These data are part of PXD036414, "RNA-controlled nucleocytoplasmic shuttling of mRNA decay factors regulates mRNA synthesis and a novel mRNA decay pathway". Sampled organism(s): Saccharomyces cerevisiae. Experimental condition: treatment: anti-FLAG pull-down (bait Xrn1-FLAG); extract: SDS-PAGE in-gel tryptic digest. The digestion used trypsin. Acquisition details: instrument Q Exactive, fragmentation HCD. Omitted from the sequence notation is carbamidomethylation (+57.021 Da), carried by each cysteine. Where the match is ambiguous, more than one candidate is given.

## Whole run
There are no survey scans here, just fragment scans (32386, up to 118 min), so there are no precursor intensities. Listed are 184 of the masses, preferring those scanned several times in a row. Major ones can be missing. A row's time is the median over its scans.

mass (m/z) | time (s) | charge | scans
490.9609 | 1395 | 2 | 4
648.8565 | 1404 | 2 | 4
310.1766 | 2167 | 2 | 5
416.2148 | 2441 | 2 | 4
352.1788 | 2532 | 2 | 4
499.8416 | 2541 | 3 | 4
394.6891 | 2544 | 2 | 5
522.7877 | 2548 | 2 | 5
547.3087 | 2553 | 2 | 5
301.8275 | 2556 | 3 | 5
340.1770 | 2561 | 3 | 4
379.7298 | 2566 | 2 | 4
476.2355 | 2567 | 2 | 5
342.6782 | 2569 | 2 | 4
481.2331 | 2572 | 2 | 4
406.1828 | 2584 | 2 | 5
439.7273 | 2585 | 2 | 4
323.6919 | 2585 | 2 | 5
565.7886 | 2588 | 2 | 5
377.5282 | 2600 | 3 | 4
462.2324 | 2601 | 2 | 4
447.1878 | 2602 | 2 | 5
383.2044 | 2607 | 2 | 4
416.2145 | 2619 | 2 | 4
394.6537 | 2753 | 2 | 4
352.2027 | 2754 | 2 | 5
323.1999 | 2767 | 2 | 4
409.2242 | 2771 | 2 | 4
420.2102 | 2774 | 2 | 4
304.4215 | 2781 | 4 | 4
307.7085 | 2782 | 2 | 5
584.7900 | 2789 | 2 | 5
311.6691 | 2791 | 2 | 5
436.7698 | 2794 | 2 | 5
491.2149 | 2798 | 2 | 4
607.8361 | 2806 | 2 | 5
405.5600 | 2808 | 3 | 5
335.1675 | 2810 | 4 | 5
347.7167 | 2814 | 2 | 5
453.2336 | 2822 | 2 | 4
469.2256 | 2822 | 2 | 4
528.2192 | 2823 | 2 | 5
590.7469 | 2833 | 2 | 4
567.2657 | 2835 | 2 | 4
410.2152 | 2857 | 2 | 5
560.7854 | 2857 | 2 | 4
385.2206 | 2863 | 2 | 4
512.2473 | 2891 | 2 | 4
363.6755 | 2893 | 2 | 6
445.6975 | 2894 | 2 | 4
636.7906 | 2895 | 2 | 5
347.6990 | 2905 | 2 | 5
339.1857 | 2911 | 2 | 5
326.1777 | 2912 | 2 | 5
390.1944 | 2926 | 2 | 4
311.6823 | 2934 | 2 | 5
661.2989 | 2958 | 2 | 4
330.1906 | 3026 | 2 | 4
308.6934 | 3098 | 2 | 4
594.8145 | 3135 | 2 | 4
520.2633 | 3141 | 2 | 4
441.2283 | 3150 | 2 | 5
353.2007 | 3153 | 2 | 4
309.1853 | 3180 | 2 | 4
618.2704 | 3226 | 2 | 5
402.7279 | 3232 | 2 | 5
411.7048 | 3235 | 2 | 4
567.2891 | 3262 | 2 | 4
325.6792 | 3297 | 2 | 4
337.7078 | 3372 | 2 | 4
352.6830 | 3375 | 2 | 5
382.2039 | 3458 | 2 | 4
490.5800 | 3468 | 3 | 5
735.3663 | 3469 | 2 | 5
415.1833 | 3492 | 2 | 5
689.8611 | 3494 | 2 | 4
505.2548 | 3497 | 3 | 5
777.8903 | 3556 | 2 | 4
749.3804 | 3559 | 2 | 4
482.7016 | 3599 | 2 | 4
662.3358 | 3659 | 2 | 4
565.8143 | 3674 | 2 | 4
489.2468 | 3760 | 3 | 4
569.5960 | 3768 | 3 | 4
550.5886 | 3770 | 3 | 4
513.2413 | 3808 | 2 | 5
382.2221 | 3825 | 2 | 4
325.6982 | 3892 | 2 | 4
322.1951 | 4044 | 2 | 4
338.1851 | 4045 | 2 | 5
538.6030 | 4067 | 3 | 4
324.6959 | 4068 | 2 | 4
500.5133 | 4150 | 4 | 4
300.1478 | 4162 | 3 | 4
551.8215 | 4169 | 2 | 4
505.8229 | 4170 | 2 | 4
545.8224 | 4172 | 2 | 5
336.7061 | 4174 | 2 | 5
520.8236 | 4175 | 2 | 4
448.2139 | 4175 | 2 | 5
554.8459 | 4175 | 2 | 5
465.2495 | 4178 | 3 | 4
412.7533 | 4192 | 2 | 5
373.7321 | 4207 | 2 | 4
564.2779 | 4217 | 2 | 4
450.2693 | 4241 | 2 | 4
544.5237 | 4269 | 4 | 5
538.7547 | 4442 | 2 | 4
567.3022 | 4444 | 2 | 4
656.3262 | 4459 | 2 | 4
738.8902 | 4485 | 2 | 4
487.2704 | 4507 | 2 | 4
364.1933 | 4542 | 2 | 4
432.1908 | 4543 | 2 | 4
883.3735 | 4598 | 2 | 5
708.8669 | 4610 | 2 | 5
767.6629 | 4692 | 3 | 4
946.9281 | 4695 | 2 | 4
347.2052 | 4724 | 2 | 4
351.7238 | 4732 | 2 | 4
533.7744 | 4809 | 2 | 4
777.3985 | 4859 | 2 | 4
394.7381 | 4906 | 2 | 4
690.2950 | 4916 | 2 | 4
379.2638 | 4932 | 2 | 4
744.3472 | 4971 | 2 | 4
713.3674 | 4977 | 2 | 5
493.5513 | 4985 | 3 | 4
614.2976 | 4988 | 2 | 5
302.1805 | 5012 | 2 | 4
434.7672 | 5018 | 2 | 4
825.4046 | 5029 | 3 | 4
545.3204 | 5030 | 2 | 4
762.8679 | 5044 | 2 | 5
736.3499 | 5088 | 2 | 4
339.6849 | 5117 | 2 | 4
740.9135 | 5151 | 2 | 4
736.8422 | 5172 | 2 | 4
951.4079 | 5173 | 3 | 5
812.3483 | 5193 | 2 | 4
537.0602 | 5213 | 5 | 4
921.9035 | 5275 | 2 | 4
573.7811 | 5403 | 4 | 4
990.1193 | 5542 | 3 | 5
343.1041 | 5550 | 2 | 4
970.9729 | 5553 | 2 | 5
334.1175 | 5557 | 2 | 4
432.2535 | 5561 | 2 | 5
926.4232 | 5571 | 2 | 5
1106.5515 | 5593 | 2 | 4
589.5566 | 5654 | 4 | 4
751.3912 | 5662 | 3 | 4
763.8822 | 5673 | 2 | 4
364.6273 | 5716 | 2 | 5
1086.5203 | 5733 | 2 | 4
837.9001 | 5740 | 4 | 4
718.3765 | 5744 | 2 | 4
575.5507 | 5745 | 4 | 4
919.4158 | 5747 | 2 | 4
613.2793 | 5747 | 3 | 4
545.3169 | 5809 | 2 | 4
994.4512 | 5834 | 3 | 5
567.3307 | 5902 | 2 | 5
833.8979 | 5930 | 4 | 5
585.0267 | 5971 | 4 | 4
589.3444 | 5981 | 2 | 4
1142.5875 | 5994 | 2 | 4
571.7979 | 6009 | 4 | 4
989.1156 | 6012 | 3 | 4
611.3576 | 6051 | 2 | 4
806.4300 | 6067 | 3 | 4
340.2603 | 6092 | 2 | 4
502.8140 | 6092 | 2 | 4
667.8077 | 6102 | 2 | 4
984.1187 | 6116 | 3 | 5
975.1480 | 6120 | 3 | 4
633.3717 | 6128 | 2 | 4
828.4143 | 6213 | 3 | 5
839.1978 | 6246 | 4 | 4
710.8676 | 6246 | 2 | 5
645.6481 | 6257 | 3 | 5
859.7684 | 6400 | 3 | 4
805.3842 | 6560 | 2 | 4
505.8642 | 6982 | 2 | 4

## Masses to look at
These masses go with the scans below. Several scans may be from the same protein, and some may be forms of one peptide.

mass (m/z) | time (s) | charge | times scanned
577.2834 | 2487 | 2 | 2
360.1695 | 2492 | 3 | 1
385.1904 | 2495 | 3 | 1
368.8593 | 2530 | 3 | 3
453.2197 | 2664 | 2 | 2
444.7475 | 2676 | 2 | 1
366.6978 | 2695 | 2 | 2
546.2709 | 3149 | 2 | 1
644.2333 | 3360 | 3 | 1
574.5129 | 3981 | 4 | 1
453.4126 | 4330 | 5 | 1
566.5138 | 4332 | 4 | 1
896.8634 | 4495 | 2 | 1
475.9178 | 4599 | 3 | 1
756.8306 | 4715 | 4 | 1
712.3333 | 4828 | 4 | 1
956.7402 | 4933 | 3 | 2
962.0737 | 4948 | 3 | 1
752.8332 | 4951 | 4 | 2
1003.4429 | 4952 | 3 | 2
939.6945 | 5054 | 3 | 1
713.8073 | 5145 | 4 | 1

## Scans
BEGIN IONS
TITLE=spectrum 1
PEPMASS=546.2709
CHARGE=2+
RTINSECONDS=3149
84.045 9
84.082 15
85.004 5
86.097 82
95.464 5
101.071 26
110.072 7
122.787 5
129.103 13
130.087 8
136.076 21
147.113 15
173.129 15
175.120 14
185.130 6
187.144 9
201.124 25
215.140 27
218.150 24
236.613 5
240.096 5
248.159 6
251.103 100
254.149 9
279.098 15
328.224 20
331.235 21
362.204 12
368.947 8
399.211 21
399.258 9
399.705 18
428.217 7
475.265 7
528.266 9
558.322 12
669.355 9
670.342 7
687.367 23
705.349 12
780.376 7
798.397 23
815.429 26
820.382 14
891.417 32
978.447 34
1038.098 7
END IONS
Fragment ions:
- imm L/I, 86.10
- y9, 978.45
- y8, 891.42
- b2, 201.12
- a2, 173.13
- y7, 820.38
- y1, 175.12
- y6, 705.35
- imm E-H2O, 84.05
- b3-H2O, 254.15
- y4, 475.27
Possible sequences:
  ISADTENSVR: 99%

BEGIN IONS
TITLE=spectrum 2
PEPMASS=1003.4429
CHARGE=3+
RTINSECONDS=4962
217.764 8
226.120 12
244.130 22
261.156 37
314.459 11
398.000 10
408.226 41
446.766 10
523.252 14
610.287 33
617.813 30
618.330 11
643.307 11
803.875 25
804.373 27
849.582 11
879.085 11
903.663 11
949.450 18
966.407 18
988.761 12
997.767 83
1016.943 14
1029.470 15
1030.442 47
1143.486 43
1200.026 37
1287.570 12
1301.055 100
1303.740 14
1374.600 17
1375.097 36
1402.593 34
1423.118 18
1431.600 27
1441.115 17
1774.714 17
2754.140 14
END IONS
Fragment ions:
- b21++, 1301.06
- parent-NH3+++, 997.77
- b16++, 1030.44
- b18++, 1143.49
- y3, 408.23
- y2, 261.16
- b19++, 1200.03
- b22++ isotope, 1375.10
- b11, 1402.59
- y5, 610.29
- y10++, 617.81
- y13++ isotope, 804.37
- b23++, 1431.60
- y13++, 803.88
- y2-NH3, 244.13
- y8, 949.45
- b23-NH3++, 1423.12
- b22++, 1374.60
- b14, 1774.71
- b8, 1029.47
- y4, 523.25
- b10, 1287.57
- b5, 643.31
Possible sequences:
  REEVEWAEEEDEQDREPEISDFNK: 99%

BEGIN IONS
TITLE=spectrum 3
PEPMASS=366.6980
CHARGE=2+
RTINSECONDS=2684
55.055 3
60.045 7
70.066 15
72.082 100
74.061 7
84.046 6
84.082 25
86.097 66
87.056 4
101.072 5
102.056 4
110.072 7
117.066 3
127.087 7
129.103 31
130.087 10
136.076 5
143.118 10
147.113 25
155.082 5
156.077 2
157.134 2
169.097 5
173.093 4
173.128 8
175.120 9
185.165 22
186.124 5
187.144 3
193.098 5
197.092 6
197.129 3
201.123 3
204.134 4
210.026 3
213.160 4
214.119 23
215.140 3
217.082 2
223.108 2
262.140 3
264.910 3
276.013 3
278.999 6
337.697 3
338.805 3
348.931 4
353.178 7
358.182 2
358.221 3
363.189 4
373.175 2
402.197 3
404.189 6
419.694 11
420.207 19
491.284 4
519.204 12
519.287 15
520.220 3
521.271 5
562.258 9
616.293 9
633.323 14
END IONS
Fragment ions:
- imm V, 72.08
- y1-H2O, 129.10
- y1, 147.11
- imm K-NH3, 84.08
- b2, 214.12
- y4, 420.21
- y6, 633.32
- y1-NH3, 130.09
- y6-NH3, 616.29
- imm T, 74.06
- b4-NH3, 353.18
- b2-NH3, 197.09
- a2, 186.12
- y3, 363.19
- imm N, 87.06
- y4-H2O, 402.20
- y2, 262.14
- parent-NH3++, 358.18
- int. VGTD, 373.18
Possible sequences:
  VNVGTDK: 99%

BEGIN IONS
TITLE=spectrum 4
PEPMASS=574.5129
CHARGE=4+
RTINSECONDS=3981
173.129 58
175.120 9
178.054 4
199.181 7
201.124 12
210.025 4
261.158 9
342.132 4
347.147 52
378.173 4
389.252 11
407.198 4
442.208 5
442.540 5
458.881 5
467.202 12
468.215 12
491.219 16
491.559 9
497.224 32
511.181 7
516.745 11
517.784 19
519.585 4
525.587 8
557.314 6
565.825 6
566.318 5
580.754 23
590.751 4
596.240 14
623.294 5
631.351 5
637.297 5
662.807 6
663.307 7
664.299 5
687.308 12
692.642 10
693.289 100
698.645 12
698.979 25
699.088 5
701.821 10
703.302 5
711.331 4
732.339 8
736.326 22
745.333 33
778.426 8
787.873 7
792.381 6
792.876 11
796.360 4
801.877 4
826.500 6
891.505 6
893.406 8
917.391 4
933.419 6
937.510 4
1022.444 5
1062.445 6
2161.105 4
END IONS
Fragment ions:
- y5, 693.29
- int. SL-CO, 173.13
- y5++, 347.15
- b12++, 745.33
- b12+++, 497.22
- b9++, 580.75
- b12-H2O++, 736.33
- y4, 596.24
- b11+++, 468.22
- int. SL, 201.12
- b13-H2O++, 792.88
- b11++, 701.82
- y1, 175.12
- y7, 893.41
- b10++, 637.30
- y8, 1022.44
- b13++, 801.88
- b3, 407.20
- y17+++, 711.33
Possible sequences:
  YKDESDREHLESLPEM[Dioxidation]ER: 85%

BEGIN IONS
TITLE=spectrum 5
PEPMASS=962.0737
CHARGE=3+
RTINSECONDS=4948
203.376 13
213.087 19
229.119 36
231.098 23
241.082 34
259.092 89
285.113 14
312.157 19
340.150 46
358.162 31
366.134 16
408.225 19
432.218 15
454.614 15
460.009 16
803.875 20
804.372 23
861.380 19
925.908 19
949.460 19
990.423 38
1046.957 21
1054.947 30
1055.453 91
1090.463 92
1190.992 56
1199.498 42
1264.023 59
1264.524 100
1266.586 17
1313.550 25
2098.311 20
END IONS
Relative to scan 2, the neutral mass is about 124.11 Da lighter. Shared peaks include scan 2's y3, y8 and y13++.
Fragment ions:
- y20++ isotope, 1264.52
- y18++, 1090.46
- b2, 259.09
- y20++, 1264.02
- y19-NH3++, 1190.99
- b3-H2O, 340.15
- y19++, 1199.50
- y16++, 990.42
- int. EV, 229.12
- b2-H2O, 241.08
- b3, 358.16
- y17++, 1054.95
- y21++, 1313.55
- a2, 231.10
- y13++ isotope, 804.37
- y13++, 803.88
- y3, 408.23
- y15++, 925.91
- y8, 949.46
- y14++, 861.38
Possible sequences:
  EEVEW[Dioxidation]AEEEDEQDREPEISDFNK: 90%

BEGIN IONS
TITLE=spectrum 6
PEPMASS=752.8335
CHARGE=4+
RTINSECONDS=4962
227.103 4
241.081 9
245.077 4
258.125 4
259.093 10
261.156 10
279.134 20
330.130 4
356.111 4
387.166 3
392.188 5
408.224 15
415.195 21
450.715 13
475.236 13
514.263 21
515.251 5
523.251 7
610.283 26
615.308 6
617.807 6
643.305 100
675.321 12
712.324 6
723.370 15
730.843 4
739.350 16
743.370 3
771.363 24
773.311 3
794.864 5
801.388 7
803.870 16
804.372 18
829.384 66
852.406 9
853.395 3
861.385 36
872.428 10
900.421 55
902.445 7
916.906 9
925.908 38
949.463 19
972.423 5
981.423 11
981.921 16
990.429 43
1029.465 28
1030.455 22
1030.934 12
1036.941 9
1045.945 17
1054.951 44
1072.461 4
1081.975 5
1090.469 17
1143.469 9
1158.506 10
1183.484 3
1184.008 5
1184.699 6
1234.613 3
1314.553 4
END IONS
The same neutral mass as scan 2, at another charge and at about the same time. Shared peaks include scan 2's b18++, y2, y3, y4, y5, y8, y10++ and y13++.
Fragment ions:
- b5, 643.31
- b6, 829.38
- b7, 900.42
- y17++, 1054.95
- y16++, 990.43
- y15++, 925.91
- y14++, 861.39
- b8, 1029.47
- y5, 610.28
- b3, 415.20
- b4, 514.26
- y8, 949.46
- y13++ isotope, 804.37
- y18++, 1090.47
- y17-H2O++, 1045.95
- y13++, 803.87
- y12++, 739.35
- y16-NH3++, 981.92
- y3, 408.22
- y6, 723.37
- b7++, 450.72
- y8++, 475.24
- y11++, 675.32
- y16-H2O++, 981.42
- y2, 261.16
- int. EE, 259.09
- b9, 1158.51
- a7, 872.43
- int. EE-H2O, 241.08
- y15-H2O++, 916.91
- y7, 852.41
- b18++, 1143.47
- a6, 801.39
- y4, 523.25
- a5, 615.31
- y10++, 617.81
- y13-H2O++, 794.86
- int. ED, 245.08
- y12-NH3++, 730.84
- int. EP, 227.10
- int. AEE, 330.13
- int. WA, 258.13
- int. EWA, 387.17
- y10, 1234.61
Possible sequences:
  REEVEWAEEEDEQDREPEISDFNK: 99%

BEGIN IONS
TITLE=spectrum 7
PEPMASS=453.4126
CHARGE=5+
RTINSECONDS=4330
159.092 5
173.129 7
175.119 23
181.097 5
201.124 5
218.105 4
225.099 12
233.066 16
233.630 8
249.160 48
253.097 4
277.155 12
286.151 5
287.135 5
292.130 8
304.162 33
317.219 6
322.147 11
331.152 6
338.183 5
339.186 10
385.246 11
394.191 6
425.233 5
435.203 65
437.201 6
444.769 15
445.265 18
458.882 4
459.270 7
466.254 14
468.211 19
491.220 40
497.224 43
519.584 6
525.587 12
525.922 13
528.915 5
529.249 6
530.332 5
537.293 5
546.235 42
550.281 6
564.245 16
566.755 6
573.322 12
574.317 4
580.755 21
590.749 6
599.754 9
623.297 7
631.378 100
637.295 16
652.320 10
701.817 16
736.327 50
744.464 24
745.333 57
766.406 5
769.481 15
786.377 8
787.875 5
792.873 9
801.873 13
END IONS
Relative to scan 4, this peptide measures about 32.00 Da lighter. Shared peaks include scan 4's b9++, b10++, b11++, b11+++, b12++, b12+++, b13++ and y1. Shifted by that mass, divided by the ion's charge: scan 4's y4 to 564.25, y5++ to 331.15.
Fragment ions:
- y3, 435.20
- b12++, 745.33
- b12-H2O++, 736.33
- b12+++, 497.22
- y4-H2O, 546.24
- y2, 304.16
- y1, 175.12
- b9++, 580.76
- b11+++, 468.21
- b10++, 637.30
- y4, 564.25
- b11++, 701.82
- b13++, 801.87
- y5-H2O++, 322.15
- b13-H2O++, 792.87
- int. SL-CO, 173.13
- y5++, 331.15
- int. SL, 201.12
- y2-NH3, 287.14
- y2-H2O, 286.15
- y3++, 218.11
Possible sequences:
  YKDESDREHLESLPEMER: 99%

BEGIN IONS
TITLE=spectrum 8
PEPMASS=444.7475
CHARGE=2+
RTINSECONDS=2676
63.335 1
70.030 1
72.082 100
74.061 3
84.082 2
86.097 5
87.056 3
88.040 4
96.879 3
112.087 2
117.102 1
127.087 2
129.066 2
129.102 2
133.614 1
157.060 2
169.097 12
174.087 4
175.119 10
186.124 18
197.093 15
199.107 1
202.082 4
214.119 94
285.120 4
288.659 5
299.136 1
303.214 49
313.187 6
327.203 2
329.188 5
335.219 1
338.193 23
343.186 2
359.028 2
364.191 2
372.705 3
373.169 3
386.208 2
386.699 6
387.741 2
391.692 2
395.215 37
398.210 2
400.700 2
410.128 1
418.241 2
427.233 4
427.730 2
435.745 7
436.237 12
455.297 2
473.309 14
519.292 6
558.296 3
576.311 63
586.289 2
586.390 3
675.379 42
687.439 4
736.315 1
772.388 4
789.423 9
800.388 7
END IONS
Compared with scan 3, this peptide measures about 156.10 Da heavier. The peaks in common include scan 3's b2. Moved by the same mass: scan 3's y1 to 303.21 (y2 here), y2 to 418.24 (y3 here), y3 to 519.29 (y4 here), y4 to 576.31 (y5 here), y6 to 789.42 (y7 here).
Fragment ions:
- imm V, 72.08
- b2, 214.12
- y5, 576.31
- y2, 303.21
- y6, 675.38
- y7++, 395.22
- y6++, 338.19
- a2, 186.12
- b2-NH3, 197.09
- parent-NH3++, 436.24
- y1, 175.12
- y7, 789.42
- parent-H2O++, 435.75
- y7-NH3++, 386.70
- y4, 519.29
- b3, 313.19
- y6-H2O++, 329.19
- y5++, 288.66
- y7-NH3, 772.39
- imm D, 88.04
- imm T, 74.06
- imm N, 87.06
- int. VGTD, 373.17
- y5-H2O, 558.30
- imm K-NH3, 84.08
- b6, 586.29
- imm R-NH3, 112.09
- y3, 418.24
- y7-H2O++, 386.21
Possible sequences:
  VNVGTDKR: 99%

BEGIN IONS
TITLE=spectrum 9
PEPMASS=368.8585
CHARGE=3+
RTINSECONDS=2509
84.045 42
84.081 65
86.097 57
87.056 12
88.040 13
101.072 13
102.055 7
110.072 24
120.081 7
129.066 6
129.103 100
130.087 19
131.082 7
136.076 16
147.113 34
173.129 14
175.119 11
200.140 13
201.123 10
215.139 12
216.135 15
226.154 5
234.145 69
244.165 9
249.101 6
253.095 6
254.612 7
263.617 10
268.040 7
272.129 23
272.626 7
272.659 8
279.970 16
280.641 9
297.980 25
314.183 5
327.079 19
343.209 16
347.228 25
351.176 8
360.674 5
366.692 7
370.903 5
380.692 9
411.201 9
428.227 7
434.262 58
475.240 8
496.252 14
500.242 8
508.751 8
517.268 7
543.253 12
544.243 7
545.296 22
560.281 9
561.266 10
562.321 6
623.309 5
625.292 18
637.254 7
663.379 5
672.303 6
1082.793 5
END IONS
Fragment ions:
- y1-H2O, 129.10
- y2, 234.15
- imm K-NH3, 84.08
- y4, 434.26
- imm L/I, 86.10
- imm Q-NH3, 84.05
- y1, 147.11
- y3, 347.23
- b5++, 272.13
- y5-NH3, 545.30
- y1-NH3, 130.09
- y2-H2O, 216.14
- b2, 200.14
- imm D, 88.04
- imm Q, 101.07
- b5, 543.25
- imm N, 87.06
- b5-NH3++, 263.62
- b4-NH3, 411.20
- y5-H2O++, 272.66
- y9-NH3++, 508.75
- b4, 428.23
- y9++, 517.27
- y5, 562.32
- b3, 314.18
Possible sequences:
  AKNNDQSLSK: 99%

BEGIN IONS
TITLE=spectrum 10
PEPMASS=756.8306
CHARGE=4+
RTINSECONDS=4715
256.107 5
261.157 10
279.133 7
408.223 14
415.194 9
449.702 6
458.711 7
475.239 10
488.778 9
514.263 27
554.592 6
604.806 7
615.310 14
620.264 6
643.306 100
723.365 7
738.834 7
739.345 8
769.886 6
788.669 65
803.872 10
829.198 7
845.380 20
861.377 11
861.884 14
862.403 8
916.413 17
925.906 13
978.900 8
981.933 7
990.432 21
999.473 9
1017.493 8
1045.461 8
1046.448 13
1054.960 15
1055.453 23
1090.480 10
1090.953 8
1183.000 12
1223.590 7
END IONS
Compared with scan 2, the neutral mass is about 15.99 Da heavier. Recurring here: that scan's b5, y2, y3 and y13++. Shifted by that mass: scan 2's b8 to 1045.46.
Fragment ions:
- b5, 643.31
- b4, 514.26
- y17++ isotope, 1055.45
- y16++, 990.43
- b6, 845.38
- b7, 916.41
- y17++, 1054.96
- y3, 408.22
- y14++ isotope, 861.88
- a5, 615.31
- y15++, 925.91
- y17-NH3++, 1046.45
- y19-NH3++, 1183.00
- y14++, 861.38
- y2, 261.16
- y13++, 803.87
- y18++, 1090.48
- y8++, 475.24
- b3, 415.19
- y12++, 739.35
- b8, 1045.46
- b7++, 458.71
- y16-NH3++, 981.93
- y6, 723.37
- b7-H2O++, 449.70
Possible sequences:
  REEVEW[Oxidation]AEEEDEQDREPEISDFNK: 90%

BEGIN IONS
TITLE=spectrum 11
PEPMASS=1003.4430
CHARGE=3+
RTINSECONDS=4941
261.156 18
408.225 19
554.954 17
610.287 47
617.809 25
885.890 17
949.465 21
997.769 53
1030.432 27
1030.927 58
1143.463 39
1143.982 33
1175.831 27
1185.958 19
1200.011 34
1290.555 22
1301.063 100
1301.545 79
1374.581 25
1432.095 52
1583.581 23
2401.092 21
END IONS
Same precursor as scan 2 and at about the same time. Recurring here: that scan's b19++, b21++, b22++, y2, y3, y5, y8 and y10++.
Fragment ions:
- b21++, 1301.06
- b16++ isotope, 1030.93
- parent-NH3+++, 997.77
- y5, 610.29
- b18++, 1143.46
- b19++, 1200.01
- b16++, 1030.43
- y10++, 617.81
- b22++, 1374.58
- y8, 949.47
- y3, 408.23
- y2, 261.16
Possible sequences:
  REEVEWAEEEDEQDREPEISDFNK: 90%

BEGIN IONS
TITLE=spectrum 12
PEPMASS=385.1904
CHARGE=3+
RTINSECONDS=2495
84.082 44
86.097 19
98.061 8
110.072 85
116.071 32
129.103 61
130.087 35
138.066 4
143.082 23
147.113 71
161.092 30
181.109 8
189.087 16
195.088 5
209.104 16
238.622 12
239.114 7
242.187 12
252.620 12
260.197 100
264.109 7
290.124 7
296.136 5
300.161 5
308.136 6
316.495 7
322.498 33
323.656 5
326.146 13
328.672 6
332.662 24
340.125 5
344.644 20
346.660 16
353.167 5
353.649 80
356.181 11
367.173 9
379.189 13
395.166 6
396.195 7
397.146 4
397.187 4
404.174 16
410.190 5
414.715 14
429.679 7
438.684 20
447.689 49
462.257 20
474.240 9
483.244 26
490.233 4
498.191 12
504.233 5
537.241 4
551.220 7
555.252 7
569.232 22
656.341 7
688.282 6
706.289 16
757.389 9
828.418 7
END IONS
Fragment ions:
- y2, 260.20
- imm H, 110.07
- y1, 147.11
- y1-H2O, 129.10
- b9++, 447.69
- imm K-NH3, 84.08
- y1-NH3, 130.09
- y9+++, 322.50
- a2, 161.09
- y9++, 483.24
- y4, 462.26
- b9-H2O++, 438.68
- imm L/I, 86.10
- b2, 189.09
- int. HA, 209.10
- b7++, 346.66
- y8++, 414.72
- b3, 326.15
- y2-H2O, 242.19
- y10+++, 356.18
- int. HATG, 367.17
- y9-H2O++, 474.24
- y7, 757.39
- int. HA-CO, 181.11
- int. TH, 239.11
- y6, 656.34
- b6, 555.25
- y8, 828.42
- y6++, 328.67
- b3-H2O, 308.14
- int. TGH, 296.14
- int. HSD, 340.13
- int. GH, 195.09
- y5++, 300.16
- b10++, 504.23
- b6-H2O, 537.24
- int. GHSD, 397.15
- b4, 397.19
Possible sequences:
  STHATGHSDIK: 99%

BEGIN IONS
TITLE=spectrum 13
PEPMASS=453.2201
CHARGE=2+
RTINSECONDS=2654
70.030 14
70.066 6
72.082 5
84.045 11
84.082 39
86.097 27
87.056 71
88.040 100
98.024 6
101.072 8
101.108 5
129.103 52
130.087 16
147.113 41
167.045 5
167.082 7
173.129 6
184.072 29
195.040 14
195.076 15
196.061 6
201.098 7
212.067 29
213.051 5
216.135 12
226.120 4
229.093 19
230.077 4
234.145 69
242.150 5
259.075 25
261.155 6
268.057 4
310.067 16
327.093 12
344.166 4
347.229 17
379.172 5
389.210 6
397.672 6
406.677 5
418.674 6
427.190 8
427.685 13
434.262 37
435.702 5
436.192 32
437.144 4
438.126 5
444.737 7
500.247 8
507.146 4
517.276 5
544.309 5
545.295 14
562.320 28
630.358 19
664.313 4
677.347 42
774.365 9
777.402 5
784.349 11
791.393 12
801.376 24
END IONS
Against scan 9, the neutral mass is about 199.13 Da lighter. The peaks in common include scan 9's y1, y2, y3, y4 and y5. Moved by the same mass: scan 9's b4 to 229.09 (b2 here).
Fragment ions:
- imm D, 88.04
- a1, 87.06
- y2, 234.15
- y1-H2O, 129.10
- y6, 677.35
- y1, 147.11
- imm K-NH3, 84.08
- y4, 434.26
- b2-NH3, 212.07
- y5, 562.32
- imm L/I, 86.10
- b2, 229.09
- y3, 347.23
- y1-NH3, 130.09
- y5-NH3, 545.30
- y7, 791.39
- b3-NH3, 327.09
- y2-H2O, 216.14
- imm Q-NH3, 84.05
- y7-NH3, 774.37
- imm Q, 101.07
- a2, 201.10
- y5-H2O, 544.31
- imm K, 101.11
- int. ND, 230.08
Possible sequences:
  NNDQSLSK: 99%

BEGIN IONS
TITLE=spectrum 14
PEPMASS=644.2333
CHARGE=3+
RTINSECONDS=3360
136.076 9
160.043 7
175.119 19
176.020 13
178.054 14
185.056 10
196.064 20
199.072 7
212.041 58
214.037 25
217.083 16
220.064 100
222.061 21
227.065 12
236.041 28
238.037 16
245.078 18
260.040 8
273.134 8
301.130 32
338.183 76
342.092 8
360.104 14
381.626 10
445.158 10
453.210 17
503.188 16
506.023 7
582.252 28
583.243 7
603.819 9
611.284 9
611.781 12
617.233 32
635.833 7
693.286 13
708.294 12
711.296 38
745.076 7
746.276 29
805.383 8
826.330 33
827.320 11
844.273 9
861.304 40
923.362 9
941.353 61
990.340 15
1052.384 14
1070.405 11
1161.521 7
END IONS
Fragment ions:
- y2, 338.18
- y7, 941.35
- b7, 861.30
- y5, 711.30
- y6, 826.33
- b2, 301.13
- b5, 617.23
- b6, 746.28
- y4, 582.25
- y1, 175.12
- int. ED, 245.08
- y3, 453.21
- b4, 503.19
- int. ED-CO, 217.08
- b8, 990.34
- int. DED, 360.10
- y8-H2O, 1052.38
- y5-H2O, 693.29
- int. ED-H2O, 227.07
- b7-NH3, 844.27
- imm Y, 136.08
- a2, 273.13
- int. DED-H2O, 342.09
Possible sequences:
  HYSDNEDEDDEEDYR: 99%

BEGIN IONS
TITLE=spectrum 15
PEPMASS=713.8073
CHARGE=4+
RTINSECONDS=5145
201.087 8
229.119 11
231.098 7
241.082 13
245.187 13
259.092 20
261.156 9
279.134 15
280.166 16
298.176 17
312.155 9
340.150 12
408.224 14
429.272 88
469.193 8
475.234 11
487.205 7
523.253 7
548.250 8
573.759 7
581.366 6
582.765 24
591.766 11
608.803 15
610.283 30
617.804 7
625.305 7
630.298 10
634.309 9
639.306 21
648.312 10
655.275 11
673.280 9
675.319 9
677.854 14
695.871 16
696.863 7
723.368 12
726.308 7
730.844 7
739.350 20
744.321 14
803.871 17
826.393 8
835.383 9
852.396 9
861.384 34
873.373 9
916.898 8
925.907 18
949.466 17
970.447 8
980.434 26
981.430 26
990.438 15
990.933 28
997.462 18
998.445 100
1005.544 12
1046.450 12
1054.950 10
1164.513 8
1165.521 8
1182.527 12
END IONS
Compared with scan 5, the neutral mass is about 32.00 Da lighter. Shared peaks include scan 5's b2, y3, y8, y13++, y14++, y15++, y16++ and y17++.
Fragment ions:
- y14++, 861.38
- y5, 610.28
- y16++ isotope, 990.93
- y16-H2O++, 981.43
- b2, 259.09
- y12++, 739.35
- y15++, 925.91
- y13++, 803.87
- y8, 949.47
- y10-H2O++, 608.80
- y16++, 990.44
- b6, 744.32
- y3, 408.22
- b2-H2O, 241.08
- y6, 723.37
- b3-H2O, 340.15
- b5-H2O, 655.28
- y8++, 475.23
- int. EV, 229.12
- y17++, 1054.95
- y11++, 675.32
- b7, 873.37
- y7-NH3, 835.38
- y2, 261.16
- b5, 673.28
- y15-H2O++, 916.90
- b4-H2O, 469.19
- int. AE, 201.09
- y4, 523.25
- a2, 231.10
- y10++, 617.80
- b4, 487.21
- b6-H2O, 726.31
- y12-NH3++, 730.84
Possible sequences:
  EEVEWAEEEDEQDREPEISDFNK: 99%

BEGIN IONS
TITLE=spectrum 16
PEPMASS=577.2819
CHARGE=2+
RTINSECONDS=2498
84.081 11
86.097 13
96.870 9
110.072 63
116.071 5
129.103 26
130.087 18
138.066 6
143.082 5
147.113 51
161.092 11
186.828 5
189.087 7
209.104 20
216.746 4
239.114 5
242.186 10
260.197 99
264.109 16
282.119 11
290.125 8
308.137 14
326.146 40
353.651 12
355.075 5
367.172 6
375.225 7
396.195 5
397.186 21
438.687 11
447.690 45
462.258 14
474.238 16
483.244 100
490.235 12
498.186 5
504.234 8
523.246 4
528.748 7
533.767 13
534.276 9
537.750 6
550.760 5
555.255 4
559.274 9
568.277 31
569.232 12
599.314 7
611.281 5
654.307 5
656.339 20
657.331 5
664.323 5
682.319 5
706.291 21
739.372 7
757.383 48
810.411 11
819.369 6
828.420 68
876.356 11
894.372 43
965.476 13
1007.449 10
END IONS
The same neutral mass as scan 12, at another charge and at about the same time. Shared peaks include scan 12's b10++, y1, y2, y4, y6, y7, y8 and y9++.
Fragment ions:
- y9++, 483.24
- y2, 260.20
- y8, 828.42
- imm H, 110.07
- y1, 147.11
- y7, 757.38
- b9++, 447.69
- b9, 894.37
- b3, 326.15
- parent-H2O++, 568.28
- y1-H2O, 129.10
- b4, 397.19
- y6, 656.34
- int. HA, 209.10
- y1-NH3, 130.09
- int. GHS-H2O, 264.11
- y9-H2O++, 474.24
- b3-H2O, 308.14
- y4, 462.26
- imm L/I, 86.10
- y9, 965.48
- y10++, 533.77
- y8-H2O, 810.41
- int. GHS, 282.12
- a2, 161.09
- imm K-NH3, 84.08
- b9-H2O++, 438.69
- b9-H2O, 876.36
- b10, 1007.45
- y2-H2O, 242.19
- b10++, 504.23
- y3, 375.23
- y5, 599.31
- y7-H2O, 739.37
- b2, 189.09
- int. HATG, 367.17
- int. TH, 239.11
- b6, 555.26
Possible sequences:
  STHATGHSDIK: 99%

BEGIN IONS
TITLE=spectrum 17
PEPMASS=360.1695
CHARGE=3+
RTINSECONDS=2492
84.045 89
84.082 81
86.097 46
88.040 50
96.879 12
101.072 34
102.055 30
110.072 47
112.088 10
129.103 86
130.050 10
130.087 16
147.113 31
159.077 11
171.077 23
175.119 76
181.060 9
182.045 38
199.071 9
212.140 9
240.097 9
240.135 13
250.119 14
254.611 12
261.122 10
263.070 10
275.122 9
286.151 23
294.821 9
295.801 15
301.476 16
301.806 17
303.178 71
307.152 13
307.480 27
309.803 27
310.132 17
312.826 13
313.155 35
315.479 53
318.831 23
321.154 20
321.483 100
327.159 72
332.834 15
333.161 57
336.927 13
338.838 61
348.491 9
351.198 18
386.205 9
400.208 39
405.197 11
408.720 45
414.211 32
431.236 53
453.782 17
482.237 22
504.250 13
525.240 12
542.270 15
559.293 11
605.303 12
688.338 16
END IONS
Fragment ions:
- imm E-H2O, 84.05
- imm K-NH3, 84.08
- y1, 175.12
- y2, 303.18
- parent-CH4SO+++, 338.84
- y3, 431.24
- a1, 88.04
- y6++, 408.72
- y6-NH3++, 400.21
- imm Q, 101.07
- y3-NH3, 414.21
- imm E, 102.06
- y2-NH3, 286.15
- y7++, 482.24
- y5, 688.34
- y4-NH3, 542.27
- y4, 559.29
- b2, 263.07
- imm R-NH3, 112.09
- int. KEQ, 386.21
- b2-CH4SO, 199.07
Possible sequences:
  DM[Oxidation]KEQQQR: 99%

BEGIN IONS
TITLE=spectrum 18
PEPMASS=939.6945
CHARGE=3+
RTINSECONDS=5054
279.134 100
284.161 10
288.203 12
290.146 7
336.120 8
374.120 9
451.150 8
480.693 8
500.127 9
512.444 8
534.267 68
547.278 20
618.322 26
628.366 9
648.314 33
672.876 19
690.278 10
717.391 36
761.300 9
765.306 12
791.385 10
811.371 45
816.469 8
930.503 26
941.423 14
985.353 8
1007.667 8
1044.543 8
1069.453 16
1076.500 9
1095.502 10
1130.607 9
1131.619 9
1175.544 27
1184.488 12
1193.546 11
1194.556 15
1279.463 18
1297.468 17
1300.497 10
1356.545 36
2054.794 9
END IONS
Fragment ions:
- y4, 534.27
- y6, 811.37
- y11, 1356.55
- y5, 648.31
- b11-H2O, 1279.46
- b11, 1297.47
- y8, 1069.45
- y9, 1184.49
- b3, 374.12
- int. YGD, 336.12
- int. YGDD, 451.15
- y2, 290.15
Possible sequences:
  EEDYKDDEGSEYGDDEEYNPFDR isolated at M+1: 90%

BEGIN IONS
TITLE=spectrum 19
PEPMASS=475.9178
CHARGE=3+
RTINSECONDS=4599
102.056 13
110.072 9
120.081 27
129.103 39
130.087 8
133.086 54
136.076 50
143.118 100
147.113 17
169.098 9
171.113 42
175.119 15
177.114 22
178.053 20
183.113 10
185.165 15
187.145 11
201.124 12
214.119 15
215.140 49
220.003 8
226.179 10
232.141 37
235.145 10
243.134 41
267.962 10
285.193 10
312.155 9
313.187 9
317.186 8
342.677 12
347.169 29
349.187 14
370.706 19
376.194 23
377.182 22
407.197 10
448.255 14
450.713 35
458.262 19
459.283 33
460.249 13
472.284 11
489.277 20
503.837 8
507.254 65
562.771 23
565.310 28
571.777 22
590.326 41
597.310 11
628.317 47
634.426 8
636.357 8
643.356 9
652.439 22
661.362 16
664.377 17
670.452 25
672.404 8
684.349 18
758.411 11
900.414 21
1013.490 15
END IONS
Fragment ions:
- a2, 143.12
- imm Y, 136.08
- y10++, 628.32
- b2, 171.11
- y1-H2O, 129.10
- y7++, 450.71
- imm F, 120.08
- y9-H2O++, 562.77
- y9++, 571.78
- y7, 900.41
- y1, 147.11
- imm E, 102.06
- y5++, 312.16
- y1-NH3, 130.09
Possible sequences:
  LGILENYNTFNK: 30%
  LGSDKTYGKQSNK: 10%
Another sequence also explains some of the peaks.

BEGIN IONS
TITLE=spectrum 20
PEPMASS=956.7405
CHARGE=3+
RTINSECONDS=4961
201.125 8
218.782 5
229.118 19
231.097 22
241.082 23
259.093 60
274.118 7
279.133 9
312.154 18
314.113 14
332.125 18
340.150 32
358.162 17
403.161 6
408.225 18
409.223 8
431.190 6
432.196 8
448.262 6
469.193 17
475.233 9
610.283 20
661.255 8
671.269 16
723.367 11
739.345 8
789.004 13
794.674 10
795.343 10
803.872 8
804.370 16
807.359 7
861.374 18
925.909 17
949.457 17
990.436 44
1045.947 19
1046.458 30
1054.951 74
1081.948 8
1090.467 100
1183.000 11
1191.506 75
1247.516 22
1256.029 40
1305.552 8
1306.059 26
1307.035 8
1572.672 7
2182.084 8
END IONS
Compared with scan 15, this peptide measures about 16.00 Da heavier. Shared peaks include scan 15's y8, y8++, y12++, y13++, y14++, y15++, y16++ and y17++.
Fragment ions:
- y18++, 1090.47
- y19++, 1191.51
- y17++, 1054.95
- b2, 259.09
- y16++, 990.44
- y20++, 1256.03
- b3-H2O, 340.15
- y17-H2O++ isotope, 1046.46
- y21++ isotope, 1306.06
- b2-H2O, 241.08
- y20-NH3++, 1247.52
- a2, 231.10
- y5, 610.28
- int. EV, 229.12
- y17-H2O++, 1045.95
- int. EW[Oxidation], 332.13
- y3, 408.23
- y14++, 861.37
- y8, 949.46
- y15++, 925.91
- b4-H2O, 469.19
- b3, 358.16
- b5-H2O, 671.27
- int. EW[Oxidation]-H2O, 314.11
- y6, 723.37
- y19-NH3++, 1183.00
- y8++, 475.23
- y21++, 1305.55
- y18-NH3++, 1081.95
- y13++, 803.87
- y12++, 739.35
- int. IS, 201.13
- int. W[Oxidation]A, 274.12
- int. EW[Oxidation]A, 403.16
- int. VEW[Oxidation], 431.19
Possible sequences:
  EEVEW[Oxidation]AEEEDEQDREPEISDFNK: 90%

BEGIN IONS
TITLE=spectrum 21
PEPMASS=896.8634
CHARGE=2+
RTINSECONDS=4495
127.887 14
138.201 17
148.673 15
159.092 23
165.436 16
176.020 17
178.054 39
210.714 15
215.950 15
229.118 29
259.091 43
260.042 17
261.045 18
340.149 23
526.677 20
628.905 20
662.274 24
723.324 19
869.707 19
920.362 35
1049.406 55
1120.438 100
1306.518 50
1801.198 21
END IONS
Fragment ions:
- y9, 1120.44
- y8, 1049.41
- y10, 1306.52
- b2, 259.09
- y7, 920.36
- int. EV, 229.12
- y5, 662.27
- imm W, 159.09
- b3-H2O, 340.15
Possible sequences:
  EEVEWAEEEDEQDR: 90%

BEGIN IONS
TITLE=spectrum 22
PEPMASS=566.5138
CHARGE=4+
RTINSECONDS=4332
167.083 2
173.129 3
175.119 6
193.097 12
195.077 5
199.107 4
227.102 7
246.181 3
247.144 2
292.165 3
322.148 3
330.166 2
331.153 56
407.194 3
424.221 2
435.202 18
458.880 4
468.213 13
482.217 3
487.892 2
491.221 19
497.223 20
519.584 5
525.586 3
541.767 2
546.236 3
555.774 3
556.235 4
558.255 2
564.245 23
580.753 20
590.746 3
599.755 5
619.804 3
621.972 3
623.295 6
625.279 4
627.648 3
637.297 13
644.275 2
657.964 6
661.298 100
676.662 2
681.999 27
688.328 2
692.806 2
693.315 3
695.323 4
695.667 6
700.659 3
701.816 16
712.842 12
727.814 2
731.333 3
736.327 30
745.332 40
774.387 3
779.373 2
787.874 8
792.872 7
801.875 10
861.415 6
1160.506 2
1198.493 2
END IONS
Same neutral mass as scan 7, in a different charge state and at about the same time. Recurring here: that scan's b11+++, b12++, b12+++, b13++, y1, y3, y4 and y5++.
Fragment ions:
- y5, 661.30
- y5++, 331.15
- b12++, 745.33
- b12-H2O++, 736.33
- y4, 564.25
- b12+++, 497.22
- b9++, 580.75
- y3, 435.20
- b11++, 701.82
- b11+++, 468.21
- b10++, 637.30
- b13++, 801.88
- b13-H2O++, 792.87
- int. PE, 227.10
- y7, 861.42
- y1, 175.12
- y16+++, 657.96
- int. PE-CO, 199.11
- y5-H2O++, 322.15
- y4-H2O, 546.24
- y17+++, 700.66
- y6, 774.39
- b2, 292.17
- b3, 407.19
- y5-NH3, 644.28
- b9, 1160.51
- b11-H2O++, 692.81
- int. LES, 330.17
Possible sequences:
  YKDESDREHLESLPEMER: 99%

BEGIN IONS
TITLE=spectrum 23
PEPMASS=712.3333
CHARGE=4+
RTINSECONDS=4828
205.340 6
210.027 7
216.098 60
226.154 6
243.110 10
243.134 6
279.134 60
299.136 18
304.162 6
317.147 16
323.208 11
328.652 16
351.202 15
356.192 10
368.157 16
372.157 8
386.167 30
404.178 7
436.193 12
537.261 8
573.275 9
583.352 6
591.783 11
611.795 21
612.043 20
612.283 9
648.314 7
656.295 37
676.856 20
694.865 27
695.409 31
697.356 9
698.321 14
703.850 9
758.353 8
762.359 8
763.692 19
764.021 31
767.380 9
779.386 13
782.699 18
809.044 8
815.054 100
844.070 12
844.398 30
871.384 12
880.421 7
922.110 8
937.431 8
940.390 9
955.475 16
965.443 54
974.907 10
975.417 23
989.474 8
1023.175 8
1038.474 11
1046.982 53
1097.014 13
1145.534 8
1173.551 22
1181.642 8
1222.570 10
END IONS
Fragment ions:
- y21+++, 815.05
- b2, 216.10
- y16++, 965.44
- y17++, 1046.98
- y5, 656.30
- y19+++ isotope, 764.02
- b4-H2O, 386.17
- y22+++ isotope, 844.40
- y20++, 1173.55
- y19+++, 763.69
- b3-H2O, 299.14
- y20+++, 782.70
- b3, 317.15
- y5++, 328.65
- int. PGPV, 351.20
- y17+++, 698.32
- y7, 871.38
- y22+++, 844.07
- y7++, 436.19
- y17-NH3++, 1038.47
- b4, 404.18
Possible sequences:
  TNTSPGPVYGNVCRPFLDNTPSHCR: 90%

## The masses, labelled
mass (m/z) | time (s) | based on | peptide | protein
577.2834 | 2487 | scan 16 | STHATGHSDIK | RTF1
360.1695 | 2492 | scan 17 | DM[Oxidation]KEQQQR | RTF1
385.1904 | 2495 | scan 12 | STHATGHSDIK | RTF1
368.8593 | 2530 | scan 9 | AKNNDQSLSK | RTF1
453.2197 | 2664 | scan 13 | NNDQSLSK | RTF1
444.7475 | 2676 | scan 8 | VNVGTDKR | RTF1
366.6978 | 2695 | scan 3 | VNVGTDK | RTF1
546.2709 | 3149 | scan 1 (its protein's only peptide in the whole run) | ISADTENSVR | VAC14 (rests on one peptide)
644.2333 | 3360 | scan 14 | HYSDNEDEDDEEDYR | RTF1
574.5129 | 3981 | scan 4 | YKDESDREHLESLPEM[Dioxidation]ER | RTF1
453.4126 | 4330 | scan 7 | YKDESDREHLESLPEMER | RTF1
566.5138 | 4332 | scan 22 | YKDESDREHLESLPEMER | RTF1
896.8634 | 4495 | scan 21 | EEVEWAEEEDEQDR | RTF1
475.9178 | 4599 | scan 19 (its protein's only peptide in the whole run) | LGILENYNTFNK (only a guess) | RAD24, if the peptide is right (rests on one peptide)
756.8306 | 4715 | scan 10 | REEVEW[Oxidation]AEEEDEQDREPEISDFNK | RTF1
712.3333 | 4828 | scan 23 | TNTSPGPVYGNVCRPFLDNTPSHCR | ALO1
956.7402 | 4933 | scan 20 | EEVEW[Oxidation]AEEEDEQDREPEISDFNK | RTF1
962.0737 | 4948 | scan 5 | EEVEW[Dioxidation]AEEEDEQDREPEISDFNK | RTF1
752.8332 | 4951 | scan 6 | REEVEWAEEEDEQDREPEISDFNK | RTF1
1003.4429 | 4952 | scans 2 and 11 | REEVEWAEEEDEQDREPEISDFNK | RTF1
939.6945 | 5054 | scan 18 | EEDYKDDEGSEYGDDEEYNPFDR isolated at M+1 | RTF1
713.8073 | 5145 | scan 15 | EEVEWAEEEDEQDREPEISDFNK | RTF1

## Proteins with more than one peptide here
- Scans 2, 3, 4, 5, 6, 7, 8, 9, 10, 11, 12, 13, 14, 15, 16, 17, 18, 20, 21 and 22: 12 peptides of RNA polymerase-associated protein RTF1 (RTF1, P53064). These scans cover residues 32-41, 86-103, 129-136, 152-162, 179-216, 223-246 and 274-281 of its 558 residues.